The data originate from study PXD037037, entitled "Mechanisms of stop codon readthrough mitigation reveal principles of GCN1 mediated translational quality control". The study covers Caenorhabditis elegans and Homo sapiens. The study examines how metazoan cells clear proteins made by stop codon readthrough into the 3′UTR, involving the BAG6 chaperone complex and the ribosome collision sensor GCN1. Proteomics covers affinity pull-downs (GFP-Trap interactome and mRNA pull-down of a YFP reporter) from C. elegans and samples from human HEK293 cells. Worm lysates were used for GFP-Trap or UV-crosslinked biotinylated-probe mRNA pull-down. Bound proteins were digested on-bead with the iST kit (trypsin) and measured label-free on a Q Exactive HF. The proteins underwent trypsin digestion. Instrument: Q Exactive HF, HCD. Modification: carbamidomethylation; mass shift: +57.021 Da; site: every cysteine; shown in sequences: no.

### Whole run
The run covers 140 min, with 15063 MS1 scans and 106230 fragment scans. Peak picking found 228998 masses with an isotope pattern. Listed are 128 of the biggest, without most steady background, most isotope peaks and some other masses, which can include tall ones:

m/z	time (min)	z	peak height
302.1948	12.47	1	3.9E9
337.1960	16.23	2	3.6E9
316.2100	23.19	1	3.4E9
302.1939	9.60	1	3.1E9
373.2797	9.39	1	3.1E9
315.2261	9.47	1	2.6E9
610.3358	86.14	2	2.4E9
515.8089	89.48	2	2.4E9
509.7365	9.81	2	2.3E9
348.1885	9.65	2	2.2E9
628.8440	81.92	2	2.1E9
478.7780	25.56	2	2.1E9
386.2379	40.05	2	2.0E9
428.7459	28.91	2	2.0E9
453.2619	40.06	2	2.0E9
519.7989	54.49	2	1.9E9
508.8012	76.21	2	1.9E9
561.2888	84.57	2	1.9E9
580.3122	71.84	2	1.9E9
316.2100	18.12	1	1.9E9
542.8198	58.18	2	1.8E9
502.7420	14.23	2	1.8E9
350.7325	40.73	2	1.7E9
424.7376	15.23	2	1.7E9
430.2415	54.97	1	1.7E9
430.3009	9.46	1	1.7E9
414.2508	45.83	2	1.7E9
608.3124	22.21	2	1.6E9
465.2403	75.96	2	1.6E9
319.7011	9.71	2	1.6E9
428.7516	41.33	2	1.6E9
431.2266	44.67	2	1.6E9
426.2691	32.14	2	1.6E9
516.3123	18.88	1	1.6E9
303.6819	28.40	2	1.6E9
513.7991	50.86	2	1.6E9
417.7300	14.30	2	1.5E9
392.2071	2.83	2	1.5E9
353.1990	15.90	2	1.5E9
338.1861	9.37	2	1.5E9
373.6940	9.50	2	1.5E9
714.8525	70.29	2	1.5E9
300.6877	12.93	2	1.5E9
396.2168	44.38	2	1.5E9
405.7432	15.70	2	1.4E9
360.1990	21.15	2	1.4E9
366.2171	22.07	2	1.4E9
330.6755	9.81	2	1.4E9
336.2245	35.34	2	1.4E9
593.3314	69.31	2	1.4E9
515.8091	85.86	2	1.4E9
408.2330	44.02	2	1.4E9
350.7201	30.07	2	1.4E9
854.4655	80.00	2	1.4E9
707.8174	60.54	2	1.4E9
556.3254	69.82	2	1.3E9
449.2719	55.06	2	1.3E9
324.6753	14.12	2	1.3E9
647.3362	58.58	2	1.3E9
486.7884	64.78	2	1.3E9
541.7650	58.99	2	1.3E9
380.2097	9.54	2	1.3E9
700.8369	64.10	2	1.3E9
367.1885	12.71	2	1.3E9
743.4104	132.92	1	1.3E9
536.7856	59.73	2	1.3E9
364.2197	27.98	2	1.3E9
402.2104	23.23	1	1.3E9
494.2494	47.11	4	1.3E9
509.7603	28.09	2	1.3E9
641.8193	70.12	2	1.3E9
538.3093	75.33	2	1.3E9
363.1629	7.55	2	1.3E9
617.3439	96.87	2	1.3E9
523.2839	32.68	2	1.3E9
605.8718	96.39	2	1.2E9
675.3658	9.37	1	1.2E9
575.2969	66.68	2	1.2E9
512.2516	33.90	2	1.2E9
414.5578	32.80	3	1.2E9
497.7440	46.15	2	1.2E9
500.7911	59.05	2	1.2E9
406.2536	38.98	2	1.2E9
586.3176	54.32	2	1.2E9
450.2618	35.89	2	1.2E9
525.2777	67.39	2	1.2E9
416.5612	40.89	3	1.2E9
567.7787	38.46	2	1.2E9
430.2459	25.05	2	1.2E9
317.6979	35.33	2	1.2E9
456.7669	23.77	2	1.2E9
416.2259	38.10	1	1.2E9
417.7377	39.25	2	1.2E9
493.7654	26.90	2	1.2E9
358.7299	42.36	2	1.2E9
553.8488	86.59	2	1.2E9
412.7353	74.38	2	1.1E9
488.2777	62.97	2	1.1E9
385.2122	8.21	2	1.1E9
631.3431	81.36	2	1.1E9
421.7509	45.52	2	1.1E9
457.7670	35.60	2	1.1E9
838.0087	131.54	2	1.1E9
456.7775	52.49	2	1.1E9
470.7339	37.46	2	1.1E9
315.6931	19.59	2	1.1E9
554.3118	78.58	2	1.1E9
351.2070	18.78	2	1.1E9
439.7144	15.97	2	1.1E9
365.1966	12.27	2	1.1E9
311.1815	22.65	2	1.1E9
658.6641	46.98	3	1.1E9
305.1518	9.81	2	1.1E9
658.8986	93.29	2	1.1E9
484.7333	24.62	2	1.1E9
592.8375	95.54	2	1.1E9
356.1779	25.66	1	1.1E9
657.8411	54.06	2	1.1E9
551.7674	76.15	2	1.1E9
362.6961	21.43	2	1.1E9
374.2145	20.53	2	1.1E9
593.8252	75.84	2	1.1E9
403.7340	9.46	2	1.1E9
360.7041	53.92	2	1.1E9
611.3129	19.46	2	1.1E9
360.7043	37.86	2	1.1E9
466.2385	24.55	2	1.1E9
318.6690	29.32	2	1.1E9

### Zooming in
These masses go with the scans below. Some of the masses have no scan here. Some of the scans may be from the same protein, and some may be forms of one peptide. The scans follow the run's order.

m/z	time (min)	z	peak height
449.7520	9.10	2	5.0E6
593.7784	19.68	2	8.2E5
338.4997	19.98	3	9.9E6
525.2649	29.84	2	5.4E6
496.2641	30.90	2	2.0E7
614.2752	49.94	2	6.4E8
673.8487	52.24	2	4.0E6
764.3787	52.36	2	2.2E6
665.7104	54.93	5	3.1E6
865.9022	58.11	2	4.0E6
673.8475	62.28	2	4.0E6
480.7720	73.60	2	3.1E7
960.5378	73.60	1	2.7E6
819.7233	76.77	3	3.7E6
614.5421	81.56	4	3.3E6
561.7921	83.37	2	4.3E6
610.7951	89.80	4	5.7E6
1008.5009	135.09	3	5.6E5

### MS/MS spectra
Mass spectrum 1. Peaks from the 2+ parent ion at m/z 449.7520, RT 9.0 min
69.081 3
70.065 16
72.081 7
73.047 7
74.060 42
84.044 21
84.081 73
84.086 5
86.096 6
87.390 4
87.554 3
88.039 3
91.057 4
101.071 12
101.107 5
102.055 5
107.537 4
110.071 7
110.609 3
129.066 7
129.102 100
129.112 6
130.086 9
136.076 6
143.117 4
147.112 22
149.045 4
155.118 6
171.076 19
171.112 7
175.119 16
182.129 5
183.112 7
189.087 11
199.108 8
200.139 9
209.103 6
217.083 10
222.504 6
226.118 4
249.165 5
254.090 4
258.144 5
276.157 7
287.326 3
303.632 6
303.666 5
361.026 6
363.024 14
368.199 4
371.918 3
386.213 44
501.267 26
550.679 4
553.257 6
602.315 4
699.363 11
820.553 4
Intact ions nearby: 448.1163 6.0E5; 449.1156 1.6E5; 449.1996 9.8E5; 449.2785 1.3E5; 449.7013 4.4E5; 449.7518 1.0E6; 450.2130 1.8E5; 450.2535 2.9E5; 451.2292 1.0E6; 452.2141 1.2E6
Peptide: KAPTPQEK (very strong, 99%)
What each peak is:
| m/z | ion |
|---|---|
| 129.10 | y1-H2O |
| 84.08 | immonium K-NH3 |
| 74.06 | immonium T |
| 501.27 | y4 |
| 147.11 | y1 |
| 84.04 | immonium E-H2O |
| 70.07 | immonium P |
| 101.07 | immonium Q |
| 699.36 | y6 |
| 130.09 | y1-NH3 |
| 200.14 | b2 |
| 183.11 | b2-NH3 |
| 276.16 | y2 |
| 258.14 | y2-H2O |
| 182.13 | b2-H2O |
| 102.06 | immonium E |
| 303.67 | b6-NH3^2 |
| 101.11 | a1 |
| 602.32 | y5 |

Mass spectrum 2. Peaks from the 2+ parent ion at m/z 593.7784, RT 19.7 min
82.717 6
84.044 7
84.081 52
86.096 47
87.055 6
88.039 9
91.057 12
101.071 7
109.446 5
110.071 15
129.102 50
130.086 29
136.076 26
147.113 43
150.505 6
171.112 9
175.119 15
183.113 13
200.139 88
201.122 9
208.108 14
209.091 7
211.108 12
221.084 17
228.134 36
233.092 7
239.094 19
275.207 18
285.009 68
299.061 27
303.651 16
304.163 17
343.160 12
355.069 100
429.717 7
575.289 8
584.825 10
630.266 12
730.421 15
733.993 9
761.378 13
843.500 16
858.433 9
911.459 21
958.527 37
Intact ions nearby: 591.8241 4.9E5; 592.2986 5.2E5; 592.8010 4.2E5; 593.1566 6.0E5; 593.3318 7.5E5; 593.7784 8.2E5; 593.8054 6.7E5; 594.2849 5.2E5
Peptide: unknown
Some peaks fit a peptide that may have been co-isolated: NLDISRPDKK/2 at m/z 593.33, with y1 147.11, b2 228.13, y2 275.21, b3 343.16, y6 730.42, y7 843.50, b8 911.46, y8 958.53

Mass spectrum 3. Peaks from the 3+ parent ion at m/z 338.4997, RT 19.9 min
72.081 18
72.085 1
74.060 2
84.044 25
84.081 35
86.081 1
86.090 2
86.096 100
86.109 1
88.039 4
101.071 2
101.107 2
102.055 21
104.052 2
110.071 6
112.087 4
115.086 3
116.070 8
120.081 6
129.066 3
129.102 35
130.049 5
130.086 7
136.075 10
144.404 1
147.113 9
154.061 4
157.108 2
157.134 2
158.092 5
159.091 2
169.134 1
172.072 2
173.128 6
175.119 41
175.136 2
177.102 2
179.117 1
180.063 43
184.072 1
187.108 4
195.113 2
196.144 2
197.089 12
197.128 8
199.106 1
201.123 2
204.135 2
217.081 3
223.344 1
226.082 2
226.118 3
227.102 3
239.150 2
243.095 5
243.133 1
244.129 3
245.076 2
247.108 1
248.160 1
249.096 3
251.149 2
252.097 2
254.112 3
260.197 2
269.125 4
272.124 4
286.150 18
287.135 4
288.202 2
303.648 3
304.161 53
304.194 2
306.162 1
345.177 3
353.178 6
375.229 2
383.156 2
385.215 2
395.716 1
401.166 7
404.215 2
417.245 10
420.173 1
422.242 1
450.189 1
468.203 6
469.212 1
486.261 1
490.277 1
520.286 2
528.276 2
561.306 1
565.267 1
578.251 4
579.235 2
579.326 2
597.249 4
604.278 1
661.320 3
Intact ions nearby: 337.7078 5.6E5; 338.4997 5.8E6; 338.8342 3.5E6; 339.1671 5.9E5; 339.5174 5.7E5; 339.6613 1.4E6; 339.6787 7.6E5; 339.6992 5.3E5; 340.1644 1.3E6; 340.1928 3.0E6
Peptide: [-17.0265]-QLQDELER (strong, 90%)
What each peak is:
| m/z | ion |
|---|---|
| 86.10 | immonium L/I |
| 304.16 | y2 |
| 175.12 | y1 |
| 84.04 | a1 |
| 102.06 | immonium E |
| 286.15 | y2-H2O |
| 417.25 | y3 |
| 197.13 | a2 |
| 353.18 | b3 |
| 468.20 | b4 |
| 158.09 | y1-NH3 |
| 287.14 | y2-NH3 |
| 88.04 | immonium D |
| 597.25 | b5 |
| 112.09 | immonium R-NH3 |
| 661.32 | y5 |
| 217.08 | internal-DE-CO |
| 528.28 | y4-H2O |
| 157.11 | y1-H2O |
| 579.24 | b5-H2O |
| 101.07 | immonium Q |
| 245.08 | internal-DE |
| 243.13 | internal-EL |

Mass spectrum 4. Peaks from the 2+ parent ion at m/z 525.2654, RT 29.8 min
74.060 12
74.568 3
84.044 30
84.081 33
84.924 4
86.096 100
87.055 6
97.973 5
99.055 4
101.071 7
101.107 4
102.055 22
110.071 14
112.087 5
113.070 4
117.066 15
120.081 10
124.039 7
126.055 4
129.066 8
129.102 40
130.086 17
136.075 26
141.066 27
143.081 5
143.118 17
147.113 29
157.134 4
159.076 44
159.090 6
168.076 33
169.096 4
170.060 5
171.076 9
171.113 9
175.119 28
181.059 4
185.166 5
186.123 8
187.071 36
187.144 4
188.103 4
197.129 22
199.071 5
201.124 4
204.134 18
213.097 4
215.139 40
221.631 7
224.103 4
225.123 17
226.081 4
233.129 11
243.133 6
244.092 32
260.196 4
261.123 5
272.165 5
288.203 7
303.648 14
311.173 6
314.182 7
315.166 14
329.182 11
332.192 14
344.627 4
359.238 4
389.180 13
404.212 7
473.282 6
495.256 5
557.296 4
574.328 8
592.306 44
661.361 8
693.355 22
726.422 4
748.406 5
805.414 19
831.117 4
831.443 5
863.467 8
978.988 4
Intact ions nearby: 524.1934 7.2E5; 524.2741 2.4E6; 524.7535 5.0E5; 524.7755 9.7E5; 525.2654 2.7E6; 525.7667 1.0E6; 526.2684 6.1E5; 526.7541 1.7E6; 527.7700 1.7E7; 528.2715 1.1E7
Peptide: GEGLTPYQGK (very strong, 99%)
What each peak is:
| m/z | ion |
|---|---|
| 86.10 | immonium L/I |
| 592.31 | y5 |
| 159.08 | a2 |
| 129.10 | y1-H2O |
| 187.07 | b2 |
| 84.08 | immonium K-NH3 |
| 244.09 | b3 |
| 84.04 | immonium E-H2O |
| 147.11 | y1 |
| 136.08 | immonium Y |
| 693.36 | y6 |
| 102.06 | immonium E |
| 204.13 | y2 |
| 130.09 | y1-NH3 |
| 315.17 | y3-NH3 |
| 332.19 | y3 |
| 389.18 | internal-PYQ |
| 74.06 | immonium T |
| 863.47 | y8 |
| 186.12 | y2-H2O |
| 314.18 | y3-H2O |
| 101.07 | immonium Q |
| 495.26 | y4 |
| 101.11 | immonium K |
| 226.08 | b3-H2O |

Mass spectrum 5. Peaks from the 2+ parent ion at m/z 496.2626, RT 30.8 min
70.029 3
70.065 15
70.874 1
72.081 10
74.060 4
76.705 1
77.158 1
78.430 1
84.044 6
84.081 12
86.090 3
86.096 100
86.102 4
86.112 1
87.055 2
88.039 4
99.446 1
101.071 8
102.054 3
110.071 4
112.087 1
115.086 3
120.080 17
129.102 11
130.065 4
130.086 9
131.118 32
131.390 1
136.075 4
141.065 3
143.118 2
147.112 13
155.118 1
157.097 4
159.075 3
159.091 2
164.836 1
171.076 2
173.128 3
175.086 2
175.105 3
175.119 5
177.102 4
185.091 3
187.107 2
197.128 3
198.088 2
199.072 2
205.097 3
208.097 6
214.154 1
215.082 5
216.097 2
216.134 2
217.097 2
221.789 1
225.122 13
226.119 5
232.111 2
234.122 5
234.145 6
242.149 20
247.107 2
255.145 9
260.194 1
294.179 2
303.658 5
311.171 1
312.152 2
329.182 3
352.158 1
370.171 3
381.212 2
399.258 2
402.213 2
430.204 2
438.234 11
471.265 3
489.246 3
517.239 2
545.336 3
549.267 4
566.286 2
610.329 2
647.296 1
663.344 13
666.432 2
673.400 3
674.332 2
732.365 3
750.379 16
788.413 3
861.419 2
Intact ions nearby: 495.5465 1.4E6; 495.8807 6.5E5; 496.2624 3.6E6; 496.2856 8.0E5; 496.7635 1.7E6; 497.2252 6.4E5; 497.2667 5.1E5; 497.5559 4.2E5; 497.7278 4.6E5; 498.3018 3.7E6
Peptide: LQSPQGFSK (very strong, 99%)
What each peak is:
| m/z | ion |
|---|---|
| 86.10 | immonium L/I |
| 242.15 | b2 |
| 120.08 | immonium F |
| 750.38 | y7 |
| 70.07 | immonium P |
| 225.12 | b2-NH3 |
| 147.11 | y1 |
| 663.34 | y6 |
| 84.08 | immonium K-NH3 |
| 438.23 | y4 |
| 129.10 | y1-H2O |
| 130.09 | y1-NH3 |
| 101.07 | immonium Q |
| 234.15 | y2 |
| 84.04 | immonium Q-NH3 |
| 226.12 | internal-PQ |
| 157.10 | internal-SP-CO |
| 177.10 | internal-GF-CO |
| 549.27 | y5-NH3 |
| 329.18 | b3 |
| 185.09 | internal-SP |
| 732.37 | y7-H2O |
| 370.17 | internal-SPQG |
| 205.10 | internal-GF |
| 381.21 | y3 |
| 216.10 | internal-QS |
| 861.42 | y8-NH3 |
| 517.24 | internal-PQGFS |
| 312.15 | b3-NH3 |
| 216.13 | y2-H2O |
| 566.29 | y5 |
| 198.09 | internal-QS-H2O |
| 430.20 | internal-PQGF |
| 311.17 | b3-H2O |
| 214.15 | a2 |

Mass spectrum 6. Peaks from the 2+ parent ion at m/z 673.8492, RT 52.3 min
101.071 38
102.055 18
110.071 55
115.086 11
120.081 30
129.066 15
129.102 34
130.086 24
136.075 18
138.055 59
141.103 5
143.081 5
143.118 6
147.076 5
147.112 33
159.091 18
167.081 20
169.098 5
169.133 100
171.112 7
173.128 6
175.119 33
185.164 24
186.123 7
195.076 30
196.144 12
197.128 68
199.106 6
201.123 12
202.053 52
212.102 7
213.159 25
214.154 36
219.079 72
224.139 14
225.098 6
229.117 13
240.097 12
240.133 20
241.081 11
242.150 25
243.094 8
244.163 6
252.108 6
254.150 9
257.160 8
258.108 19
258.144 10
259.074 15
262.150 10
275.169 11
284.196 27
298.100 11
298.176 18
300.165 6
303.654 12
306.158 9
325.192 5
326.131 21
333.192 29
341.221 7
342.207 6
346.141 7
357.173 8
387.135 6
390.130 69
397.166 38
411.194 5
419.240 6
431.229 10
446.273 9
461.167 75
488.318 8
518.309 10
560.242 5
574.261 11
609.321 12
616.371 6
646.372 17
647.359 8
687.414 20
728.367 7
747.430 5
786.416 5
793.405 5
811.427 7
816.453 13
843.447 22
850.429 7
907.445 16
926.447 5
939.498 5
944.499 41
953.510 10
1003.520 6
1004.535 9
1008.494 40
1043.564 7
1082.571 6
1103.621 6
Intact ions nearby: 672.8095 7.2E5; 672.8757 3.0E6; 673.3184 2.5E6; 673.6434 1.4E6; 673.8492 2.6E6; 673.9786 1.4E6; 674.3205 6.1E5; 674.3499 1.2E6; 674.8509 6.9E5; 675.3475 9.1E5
Peptide: AAPVTGGM[+15.9949]GAVLMR (strong, 90%)
What each peak is:
| m/z | ion |
|---|---|
| 944.50 | y10-CH4SO |
| 1008.49 | y10 |
| 175.12 | y1 |
| 843.45 | y9-CH4SO |
| 240.13 | b3 |
| 646.37 | y6 |
| 907.45 | y9 |
| 115.09 | a2 |
| 518.31 | y4 |
| 306.16 | y2 |
| 1043.56 | y11-CH4SO |
| 850.43 | y8 |
| 419.24 | y3 |
| 793.41 | y7 |
| 143.08 | b2 |
Looks chimeric with: QM[+15.9949]QEEFQEHEAQLLSR/3 at m/z 673.64, with y2 262.15, y4 488.32, y5 616.37, y6 687.41, y7 816.45, y8 953.51

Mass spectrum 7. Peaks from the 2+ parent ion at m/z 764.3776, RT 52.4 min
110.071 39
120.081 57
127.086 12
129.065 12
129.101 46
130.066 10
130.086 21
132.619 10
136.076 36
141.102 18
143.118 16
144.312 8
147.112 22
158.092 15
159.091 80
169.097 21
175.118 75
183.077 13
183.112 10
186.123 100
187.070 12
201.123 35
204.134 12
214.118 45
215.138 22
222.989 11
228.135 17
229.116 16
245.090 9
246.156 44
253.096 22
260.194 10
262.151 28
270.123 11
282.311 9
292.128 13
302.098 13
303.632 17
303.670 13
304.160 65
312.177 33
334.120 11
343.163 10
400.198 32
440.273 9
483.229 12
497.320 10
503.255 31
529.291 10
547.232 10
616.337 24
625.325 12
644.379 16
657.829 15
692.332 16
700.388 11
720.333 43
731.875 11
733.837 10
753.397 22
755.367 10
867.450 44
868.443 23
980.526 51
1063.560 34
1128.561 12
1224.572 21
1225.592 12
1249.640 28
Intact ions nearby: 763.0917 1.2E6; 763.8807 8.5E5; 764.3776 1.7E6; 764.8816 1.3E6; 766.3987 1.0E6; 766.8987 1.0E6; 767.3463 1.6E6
Peptide: NVWM[+15.9949]INHLQEAR picked at isotope +1 (very strong, 99%)
What each peak is:
| m/z | ion |
|---|---|
| 186.12 | a2 |
| 159.09 | immonium W |
| 175.12 | y1 |
| 980.53 | y8 |
| 214.12 | b2 |
| 867.45 | y7 |
| 246.16 | y2 |
| 110.07 | immonium H |
| 1063.56 | y9-CH4SO |
| 400.20 | b3 |
| 503.26 | y4 |
| 1249.64 | y10-CH4SO |
| 616.34 | y5 |
| 753.40 | y6 |
| 158.09 | y1-NH3 |
| 731.88 | precursor-CH4SO^2 |
| 755.37 | precursor-NH3^2 |
| 547.23 | b4 |

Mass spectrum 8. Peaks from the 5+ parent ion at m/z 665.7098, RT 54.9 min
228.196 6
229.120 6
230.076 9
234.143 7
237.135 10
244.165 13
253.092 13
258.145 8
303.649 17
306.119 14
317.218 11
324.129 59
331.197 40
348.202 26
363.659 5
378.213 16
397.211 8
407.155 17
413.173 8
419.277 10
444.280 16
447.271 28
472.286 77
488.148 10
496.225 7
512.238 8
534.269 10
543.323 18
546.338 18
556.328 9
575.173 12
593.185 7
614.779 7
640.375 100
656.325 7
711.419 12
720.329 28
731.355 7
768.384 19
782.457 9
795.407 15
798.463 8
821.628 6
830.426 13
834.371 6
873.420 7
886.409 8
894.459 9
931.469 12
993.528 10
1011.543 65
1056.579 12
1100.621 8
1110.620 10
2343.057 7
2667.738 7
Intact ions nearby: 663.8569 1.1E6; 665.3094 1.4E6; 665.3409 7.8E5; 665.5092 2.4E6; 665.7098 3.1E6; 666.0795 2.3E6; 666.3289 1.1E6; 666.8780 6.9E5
Peptide: AHDPLADVSNDLGHSGRDCEHGEAAAPAPTVR picked at isotope +2 (strong, 85%)
What each peak is:
| m/z | ion |
|---|---|
| 640.38 | y6 |
| 472.29 | y4 |
| 324.13 | b3 |
| 720.33 | b7 |
| 543.32 | y5 |
| 306.12 | b3-H2O |
| 711.42 | y7 |
| 534.27 | b5 |
| 782.46 | y8 |

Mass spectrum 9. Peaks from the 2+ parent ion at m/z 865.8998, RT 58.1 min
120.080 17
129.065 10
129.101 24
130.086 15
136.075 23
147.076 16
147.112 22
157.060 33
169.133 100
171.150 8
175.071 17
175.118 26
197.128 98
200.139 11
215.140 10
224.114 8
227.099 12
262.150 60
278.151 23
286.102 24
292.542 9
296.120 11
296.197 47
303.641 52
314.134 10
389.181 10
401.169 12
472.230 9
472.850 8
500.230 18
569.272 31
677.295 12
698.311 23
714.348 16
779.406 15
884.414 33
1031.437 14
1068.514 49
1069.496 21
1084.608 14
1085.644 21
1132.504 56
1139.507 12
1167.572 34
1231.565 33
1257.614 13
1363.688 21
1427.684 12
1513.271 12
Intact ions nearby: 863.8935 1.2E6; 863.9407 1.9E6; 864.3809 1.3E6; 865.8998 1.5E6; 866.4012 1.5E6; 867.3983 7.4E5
Peptide: SSEPVVTM[+15.9949]SVEYQMK (very strong, 99%)
What each peak is:
| m/z | ion |
|---|---|
| 1132.50 | y9 |
| 296.20 | internal-PVV |
| 1167.57 | y10-CH4SO |
| 157.06 | b2-H2O |
| 1231.57 | y10 |
| 884.41 | y7 |
| 569.27 | y4 |
| 129.10 | y1-H2O |
| 286.10 | b3-H2O |
| 698.31 | y5 |
| 136.08 | immonium Y |
| 278.15 | y2 |
| 147.11 | y1 |
| 1363.69 | y12-CH4SO |
| 500.23 | b5 |
| 175.07 | b2 |
| 147.08 | a2 |
| 714.35 | y12^2 |
| 130.09 | y1-NH3 |
| 1031.44 | y8 |
| 1427.68 | y12 |
| 401.17 | b4 |
| 296.12 | internal-SEP-H2O |
| 389.18 | y3-NH3 |
| 314.13 | internal-SEP |

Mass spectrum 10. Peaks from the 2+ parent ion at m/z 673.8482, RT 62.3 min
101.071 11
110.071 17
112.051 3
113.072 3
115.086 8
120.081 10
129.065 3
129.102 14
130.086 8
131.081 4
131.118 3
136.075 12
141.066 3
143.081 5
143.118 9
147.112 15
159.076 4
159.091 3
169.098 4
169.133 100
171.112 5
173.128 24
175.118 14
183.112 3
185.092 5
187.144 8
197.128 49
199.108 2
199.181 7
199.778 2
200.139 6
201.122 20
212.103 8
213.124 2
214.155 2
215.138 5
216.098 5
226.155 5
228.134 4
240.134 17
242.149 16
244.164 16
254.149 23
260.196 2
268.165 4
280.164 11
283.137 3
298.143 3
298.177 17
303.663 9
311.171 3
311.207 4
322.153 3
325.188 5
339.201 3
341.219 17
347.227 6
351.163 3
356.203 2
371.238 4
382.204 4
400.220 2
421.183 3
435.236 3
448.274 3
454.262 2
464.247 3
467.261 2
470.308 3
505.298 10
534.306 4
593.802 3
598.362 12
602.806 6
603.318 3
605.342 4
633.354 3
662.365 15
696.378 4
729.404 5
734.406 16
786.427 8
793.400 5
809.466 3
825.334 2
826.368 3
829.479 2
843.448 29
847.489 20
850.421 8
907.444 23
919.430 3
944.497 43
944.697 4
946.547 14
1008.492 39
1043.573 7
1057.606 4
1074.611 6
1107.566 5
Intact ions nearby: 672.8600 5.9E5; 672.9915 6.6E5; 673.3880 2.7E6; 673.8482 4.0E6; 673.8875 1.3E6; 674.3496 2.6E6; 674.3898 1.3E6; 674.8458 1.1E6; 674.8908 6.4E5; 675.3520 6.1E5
Same precursor as scan 6, but 10 min later. A modification may sit on another residue here, which would move the fragments between the two sites. The peaks in common include that scan's b2, b3, y1, y7, y8, y9 and y10.
Peptide: AAPVTGGMGAVLM[+15.9949]R (very strong, 99%)
What each peak is:
| m/z | ion |
|---|---|
| 944.50 | y10-CH4SO |
| 1008.49 | y10 |
| 843.45 | y9-CH4SO |
| 907.44 | y9 |
| 240.13 | b3 |
| 662.37 | y6 |
| 175.12 | y1 |
| 598.36 | y6-CH4SO |
| 115.09 | a2 |
| 786.43 | y8-CH4SO |
| 850.42 | y8 |
| 602.81 | y12^2 |
| 1107.57 | y11 |
| 729.40 | y7-CH4SO |
| 143.08 | b2 |
| 793.40 | y7 |
| 311.21 | a4 |
| 371.24 | y3-CH4SO |
| 605.34 | y5 |
| 534.31 | y4 |
| 322.15 | y2 |
| 435.24 | y3 |
| 593.80 | y12-H2O^2 |
| 470.31 | y4-CH4SO |
| 339.20 | b4 |
Looks chimeric with: GTIQVITQGTSLK/2 at m/z 673.39, with y1 147.11, b2 159.08, y2 260.20, y3 347.23, b4 400.22, y4 448.27, y5 505.30, y6 633.35, y7 734.41, y8 847.49, y9 946.55, y10 1074.61

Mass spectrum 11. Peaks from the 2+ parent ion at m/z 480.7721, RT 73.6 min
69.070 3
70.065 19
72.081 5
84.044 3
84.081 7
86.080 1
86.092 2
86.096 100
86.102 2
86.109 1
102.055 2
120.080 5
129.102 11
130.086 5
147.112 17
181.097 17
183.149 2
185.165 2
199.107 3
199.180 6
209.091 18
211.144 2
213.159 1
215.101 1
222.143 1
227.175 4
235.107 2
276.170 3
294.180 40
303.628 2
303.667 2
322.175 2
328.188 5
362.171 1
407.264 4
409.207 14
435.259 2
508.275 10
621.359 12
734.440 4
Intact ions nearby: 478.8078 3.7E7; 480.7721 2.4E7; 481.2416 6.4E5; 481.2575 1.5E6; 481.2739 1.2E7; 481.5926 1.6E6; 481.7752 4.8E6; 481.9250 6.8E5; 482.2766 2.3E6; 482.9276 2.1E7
Peptide: EPILVDFK (very strong, 99%)
What each peak is:
| m/z | ion |
|---|---|
| 86.10 | immonium L/I |
| 294.18 | y2 |
| 70.07 | immonium P |
| 209.09 | b2-H2O |
| 147.11 | y1 |
| 409.21 | y3 |
| 621.36 | y5 |
| 129.10 | y1-H2O |
| 508.28 | y4 |
| 84.08 | immonium K-NH3 |
| 199.18 | internal-IL-CO |
| 328.19 | internal-LVD |
| 120.08 | immonium F |
| 72.08 | immonium V |
| 130.09 | y1-NH3 |
| 734.44 | y6 |
| 227.18 | internal-IL |
| 276.17 | y2-H2O |
| 199.11 | a2 |
| 84.04 | immonium E-H2O |
| 183.15 | internal-PI-CO |
| 185.17 | internal-LV-CO |
| 102.06 | a1 |
| 435.26 | b4-H2O |
| 211.14 | internal-PI |
| 322.18 | b3-H2O |
| 213.16 | internal-LV |
| 215.10 | internal-VD |
| 362.17 | internal-VDF |

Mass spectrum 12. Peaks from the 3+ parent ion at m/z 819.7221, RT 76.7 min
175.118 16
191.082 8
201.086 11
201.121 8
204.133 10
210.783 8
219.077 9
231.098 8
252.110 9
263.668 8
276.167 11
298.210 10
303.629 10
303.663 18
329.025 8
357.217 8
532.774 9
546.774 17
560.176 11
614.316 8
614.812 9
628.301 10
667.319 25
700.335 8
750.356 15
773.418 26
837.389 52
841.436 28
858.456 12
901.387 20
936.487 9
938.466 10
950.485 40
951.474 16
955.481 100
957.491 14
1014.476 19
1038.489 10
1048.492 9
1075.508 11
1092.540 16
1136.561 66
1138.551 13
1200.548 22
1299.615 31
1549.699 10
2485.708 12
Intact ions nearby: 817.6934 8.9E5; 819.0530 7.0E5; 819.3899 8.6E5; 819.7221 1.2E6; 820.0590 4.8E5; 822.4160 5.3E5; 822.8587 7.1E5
Peptide: RLEIEAENHYWLSM[+15.9949]PYMTR picked at isotope +2 (very strong, 98%)
What each peak is:
| m/z | ion |
|---|---|
| 955.48 | b8 |
| 837.39 | y7-CH4SO |
| 1299.62 | y10-CH4SO |
| 841.44 | b7 |
| 667.32 | y5 |
| 1200.55 | y9 |
| 901.39 | y7 |
| 1014.48 | y8 |
| 546.77 | b9^2 |
| 1092.54 | b9 |
| 175.12 | y1 |
| 750.36 | y6-CH4SO |
| 1075.51 | b9-NH3 |
| 276.17 | y2 |
| 628.30 | b10^2 |

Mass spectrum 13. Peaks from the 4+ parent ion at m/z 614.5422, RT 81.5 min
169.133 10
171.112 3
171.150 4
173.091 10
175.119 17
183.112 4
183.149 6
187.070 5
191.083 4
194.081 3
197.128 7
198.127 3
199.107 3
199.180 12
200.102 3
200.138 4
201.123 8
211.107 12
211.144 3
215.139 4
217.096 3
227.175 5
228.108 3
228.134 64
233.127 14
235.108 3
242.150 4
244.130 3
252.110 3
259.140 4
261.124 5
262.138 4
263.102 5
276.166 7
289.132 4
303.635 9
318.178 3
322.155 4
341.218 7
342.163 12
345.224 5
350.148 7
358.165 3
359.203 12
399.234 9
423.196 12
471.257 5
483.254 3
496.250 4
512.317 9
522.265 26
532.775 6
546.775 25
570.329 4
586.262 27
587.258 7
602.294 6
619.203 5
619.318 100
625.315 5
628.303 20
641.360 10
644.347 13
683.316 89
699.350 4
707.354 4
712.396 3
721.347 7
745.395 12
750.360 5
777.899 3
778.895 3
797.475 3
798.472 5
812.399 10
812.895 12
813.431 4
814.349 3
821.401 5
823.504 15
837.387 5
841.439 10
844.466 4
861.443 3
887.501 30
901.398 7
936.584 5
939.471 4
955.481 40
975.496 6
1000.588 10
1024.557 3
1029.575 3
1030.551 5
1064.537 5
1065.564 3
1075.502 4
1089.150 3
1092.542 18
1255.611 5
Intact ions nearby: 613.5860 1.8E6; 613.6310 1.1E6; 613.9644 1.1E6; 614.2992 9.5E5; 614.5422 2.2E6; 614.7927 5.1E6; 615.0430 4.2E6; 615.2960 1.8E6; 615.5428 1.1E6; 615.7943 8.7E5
Peptide: RLEIEAENHYWLSMPYM[+15.9949]TR (very strong, 99%)
What each peak is:
| m/z | ion |
|---|---|
| 619.32 | y5-CH4SO |
| 683.32 | y5 |
| 955.48 | b8 |
| 586.26 | y4 |
| 522.27 | y4-CH4SO |
| 546.78 | b9^2 |
| 628.30 | b10^2 |
| 1092.54 | b9 |
| 175.12 | y1 |
| 342.16 | y5^2 |
| 812.90 | b13-NH3^2 |
| 359.20 | y3-CH4SO |
| 423.20 | y3 |
| 641.36 | b5 |
| 812.40 | b13-H2O^2 |
| 841.44 | b7 |
| 512.32 | b4 |
| 399.23 | b3 |
| 721.35 | b11^2 |
| 276.17 | y2 |
| 901.40 | y7 |
| 821.40 | b13^2 |
| 1255.61 | b10 |
| 750.36 | y6-CH4SO |
| 837.39 | y7-CH4SO |
| 259.14 | y2-NH3 |
| 1075.50 | b9-NH3 |
| 814.35 | y6 |
| 712.40 | b6 |

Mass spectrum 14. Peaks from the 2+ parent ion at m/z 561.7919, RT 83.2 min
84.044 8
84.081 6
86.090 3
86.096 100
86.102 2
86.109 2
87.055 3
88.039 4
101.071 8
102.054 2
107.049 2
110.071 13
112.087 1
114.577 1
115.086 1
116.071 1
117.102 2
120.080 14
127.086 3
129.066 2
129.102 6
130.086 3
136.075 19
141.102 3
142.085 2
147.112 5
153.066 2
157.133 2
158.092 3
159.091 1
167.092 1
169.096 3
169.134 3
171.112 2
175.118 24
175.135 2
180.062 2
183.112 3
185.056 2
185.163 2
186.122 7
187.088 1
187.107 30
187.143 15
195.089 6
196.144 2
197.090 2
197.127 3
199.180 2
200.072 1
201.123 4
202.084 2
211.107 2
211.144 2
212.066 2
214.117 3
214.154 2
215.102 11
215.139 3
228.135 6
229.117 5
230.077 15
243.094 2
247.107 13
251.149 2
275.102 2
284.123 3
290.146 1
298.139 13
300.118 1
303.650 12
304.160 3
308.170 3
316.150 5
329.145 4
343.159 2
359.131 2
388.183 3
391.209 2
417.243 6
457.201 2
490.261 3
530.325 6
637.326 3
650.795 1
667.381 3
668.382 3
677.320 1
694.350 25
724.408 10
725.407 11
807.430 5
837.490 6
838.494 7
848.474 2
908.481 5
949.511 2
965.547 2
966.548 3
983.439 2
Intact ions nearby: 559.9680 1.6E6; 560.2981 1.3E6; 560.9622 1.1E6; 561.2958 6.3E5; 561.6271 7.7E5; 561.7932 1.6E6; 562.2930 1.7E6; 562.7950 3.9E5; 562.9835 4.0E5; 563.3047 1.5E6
Peptide: DVTIGFSLDR (very strong, 99%)
What each peak is:
| m/z | ion |
|---|---|
| 86.10 | immonium L/I |
| 187.11 | a2 |
| 694.35 | y6 |
| 175.12 | y1 |
| 187.14 | internal-TI-CO |
| 120.08 | immonium F |
| 298.14 | b3-H2O |
| 215.10 | b2 |
| 316.15 | b3 |
| 908.48 | y8 |
| 229.12 | internal-LD |
| 807.43 | y7 |
| 201.12 | internal-VT |
| 88.04 | a1 |
| 637.33 | y5 |
| 183.11 | internal-VT-H2O |
| 215.14 | internal-TI |
| 158.09 | y1-NH3 |
| 197.13 | internal-TI-H2O |
| 490.26 | y4 |
| 171.11 | internal-IG |
| 197.09 | b2-H2O |
| 112.09 | immonium R-NH3 |
| 290.15 | y2 |
| 677.32 | y6-NH3 |

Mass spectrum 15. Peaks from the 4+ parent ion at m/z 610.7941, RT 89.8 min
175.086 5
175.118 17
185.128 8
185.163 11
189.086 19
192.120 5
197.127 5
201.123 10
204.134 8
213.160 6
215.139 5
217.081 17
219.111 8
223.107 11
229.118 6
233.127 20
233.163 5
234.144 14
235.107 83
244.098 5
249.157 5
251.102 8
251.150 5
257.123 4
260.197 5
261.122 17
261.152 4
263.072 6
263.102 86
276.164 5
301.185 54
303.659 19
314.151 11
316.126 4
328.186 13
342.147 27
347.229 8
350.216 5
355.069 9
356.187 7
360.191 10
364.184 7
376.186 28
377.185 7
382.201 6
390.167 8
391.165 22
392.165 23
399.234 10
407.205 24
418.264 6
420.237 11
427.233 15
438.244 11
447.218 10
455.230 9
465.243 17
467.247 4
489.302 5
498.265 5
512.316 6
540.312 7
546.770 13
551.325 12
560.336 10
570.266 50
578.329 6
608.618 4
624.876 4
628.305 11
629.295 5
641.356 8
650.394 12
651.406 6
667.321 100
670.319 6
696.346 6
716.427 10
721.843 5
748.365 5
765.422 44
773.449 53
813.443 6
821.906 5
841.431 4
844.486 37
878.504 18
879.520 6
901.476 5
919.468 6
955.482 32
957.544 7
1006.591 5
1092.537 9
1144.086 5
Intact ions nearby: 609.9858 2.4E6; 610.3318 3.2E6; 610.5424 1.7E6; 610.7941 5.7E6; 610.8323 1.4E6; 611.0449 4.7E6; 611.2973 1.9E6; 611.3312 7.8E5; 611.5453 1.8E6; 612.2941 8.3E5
Peptide: RLEIEAENHYWLSMPYMTR picked at isotope +1 (very strong, 99%)
What each peak is:
| m/z | ion |
|---|---|
| 667.32 | y5 |
| 570.27 | y4 |
| 955.48 | b8 |
| 407.21 | y3 |
| 392.17 | internal-MPY |
| 391.17 | y6-NH3^2 |
| 175.12 | y1 |
| 546.77 | b9^2 |
| 628.31 | b10^2 |
| 399.23 | b3 |
| 1092.54 | b9 |
| 641.36 | b5 |
| 512.32 | b4 |
| 813.44 | a7 |
| 382.20 | b3-NH3 |
| 276.16 | y2 |
| 841.43 | b7 |

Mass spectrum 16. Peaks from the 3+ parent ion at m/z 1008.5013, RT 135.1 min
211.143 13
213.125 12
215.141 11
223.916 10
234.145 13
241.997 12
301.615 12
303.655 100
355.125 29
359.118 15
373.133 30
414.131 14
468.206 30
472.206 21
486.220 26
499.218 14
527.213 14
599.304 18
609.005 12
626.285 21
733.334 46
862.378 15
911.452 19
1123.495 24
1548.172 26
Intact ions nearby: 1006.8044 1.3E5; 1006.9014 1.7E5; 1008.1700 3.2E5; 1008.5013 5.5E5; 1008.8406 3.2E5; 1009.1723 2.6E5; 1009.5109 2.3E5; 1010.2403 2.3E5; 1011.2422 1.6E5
Peptide: EDNLLGTTCLIATAVITLFNEPSAEDSK picked at isotope +1 (weak, 60%)
What each peak is:
| m/z | ion |
|---|---|
| 733.33 | y7 |
| 1123.50 | y10 |
| 472.21 | b4 |
| 862.38 | y8 |
| 359.12 | b3 |
| 234.15 | y2 |

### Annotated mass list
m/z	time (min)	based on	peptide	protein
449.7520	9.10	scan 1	KAPTPQEK	GTF2F1
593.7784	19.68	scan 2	unknown	-
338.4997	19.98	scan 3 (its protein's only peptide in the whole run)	[-17.0265]-QLQDELER	BICDL1 (rests on one peptide)
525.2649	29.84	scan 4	GEGLTPYQGK	ZCCHC24
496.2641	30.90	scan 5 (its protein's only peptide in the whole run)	LQSPQGFSK	SLC25A26 (rests on one peptide)
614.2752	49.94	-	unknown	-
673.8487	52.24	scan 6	AAPVTGGM[+15.9949]GAVLMR	SON
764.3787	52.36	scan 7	NVWM[+15.9949]INHLQEAR picked at isotope +1	ZDHHC17
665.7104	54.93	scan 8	AHDPLADVSNDLGHSGRDCEHGEAAAPAPTVR picked at isotope +2	ELL
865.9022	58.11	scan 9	SSEPVVTM[+15.9949]SVEYQMK	SON
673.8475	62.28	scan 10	AAPVTGGMGAVLM[+15.9949]R	SON
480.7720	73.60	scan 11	EPILVDFK	SON
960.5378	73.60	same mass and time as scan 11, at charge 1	EPILVDFK	SON
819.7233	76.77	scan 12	RLEIEAENHYWLSM[+15.9949]PYMTR picked at isotope +2	MRPL57
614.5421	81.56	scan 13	RLEIEAENHYWLSMPYM[+15.9949]TR	MRPL57
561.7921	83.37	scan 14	DVTIGFSLDR	GPR107
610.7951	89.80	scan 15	RLEIEAENHYWLSMPYMTR picked at isotope +1	MRPL57
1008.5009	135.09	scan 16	EDNLLGTTCLIATAVITLFNEPSAEDSK picked at isotope +1 (uncertain)	EXOSC10, if the peptide is right

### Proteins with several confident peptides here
- Scans 6, 9, 10 and 11: 3 peptides of Protein SON (SON, P18583, Homo sapiens). These scans cover residues 259-273, 2301-2314 and 2333-2340 of its 2426 residues.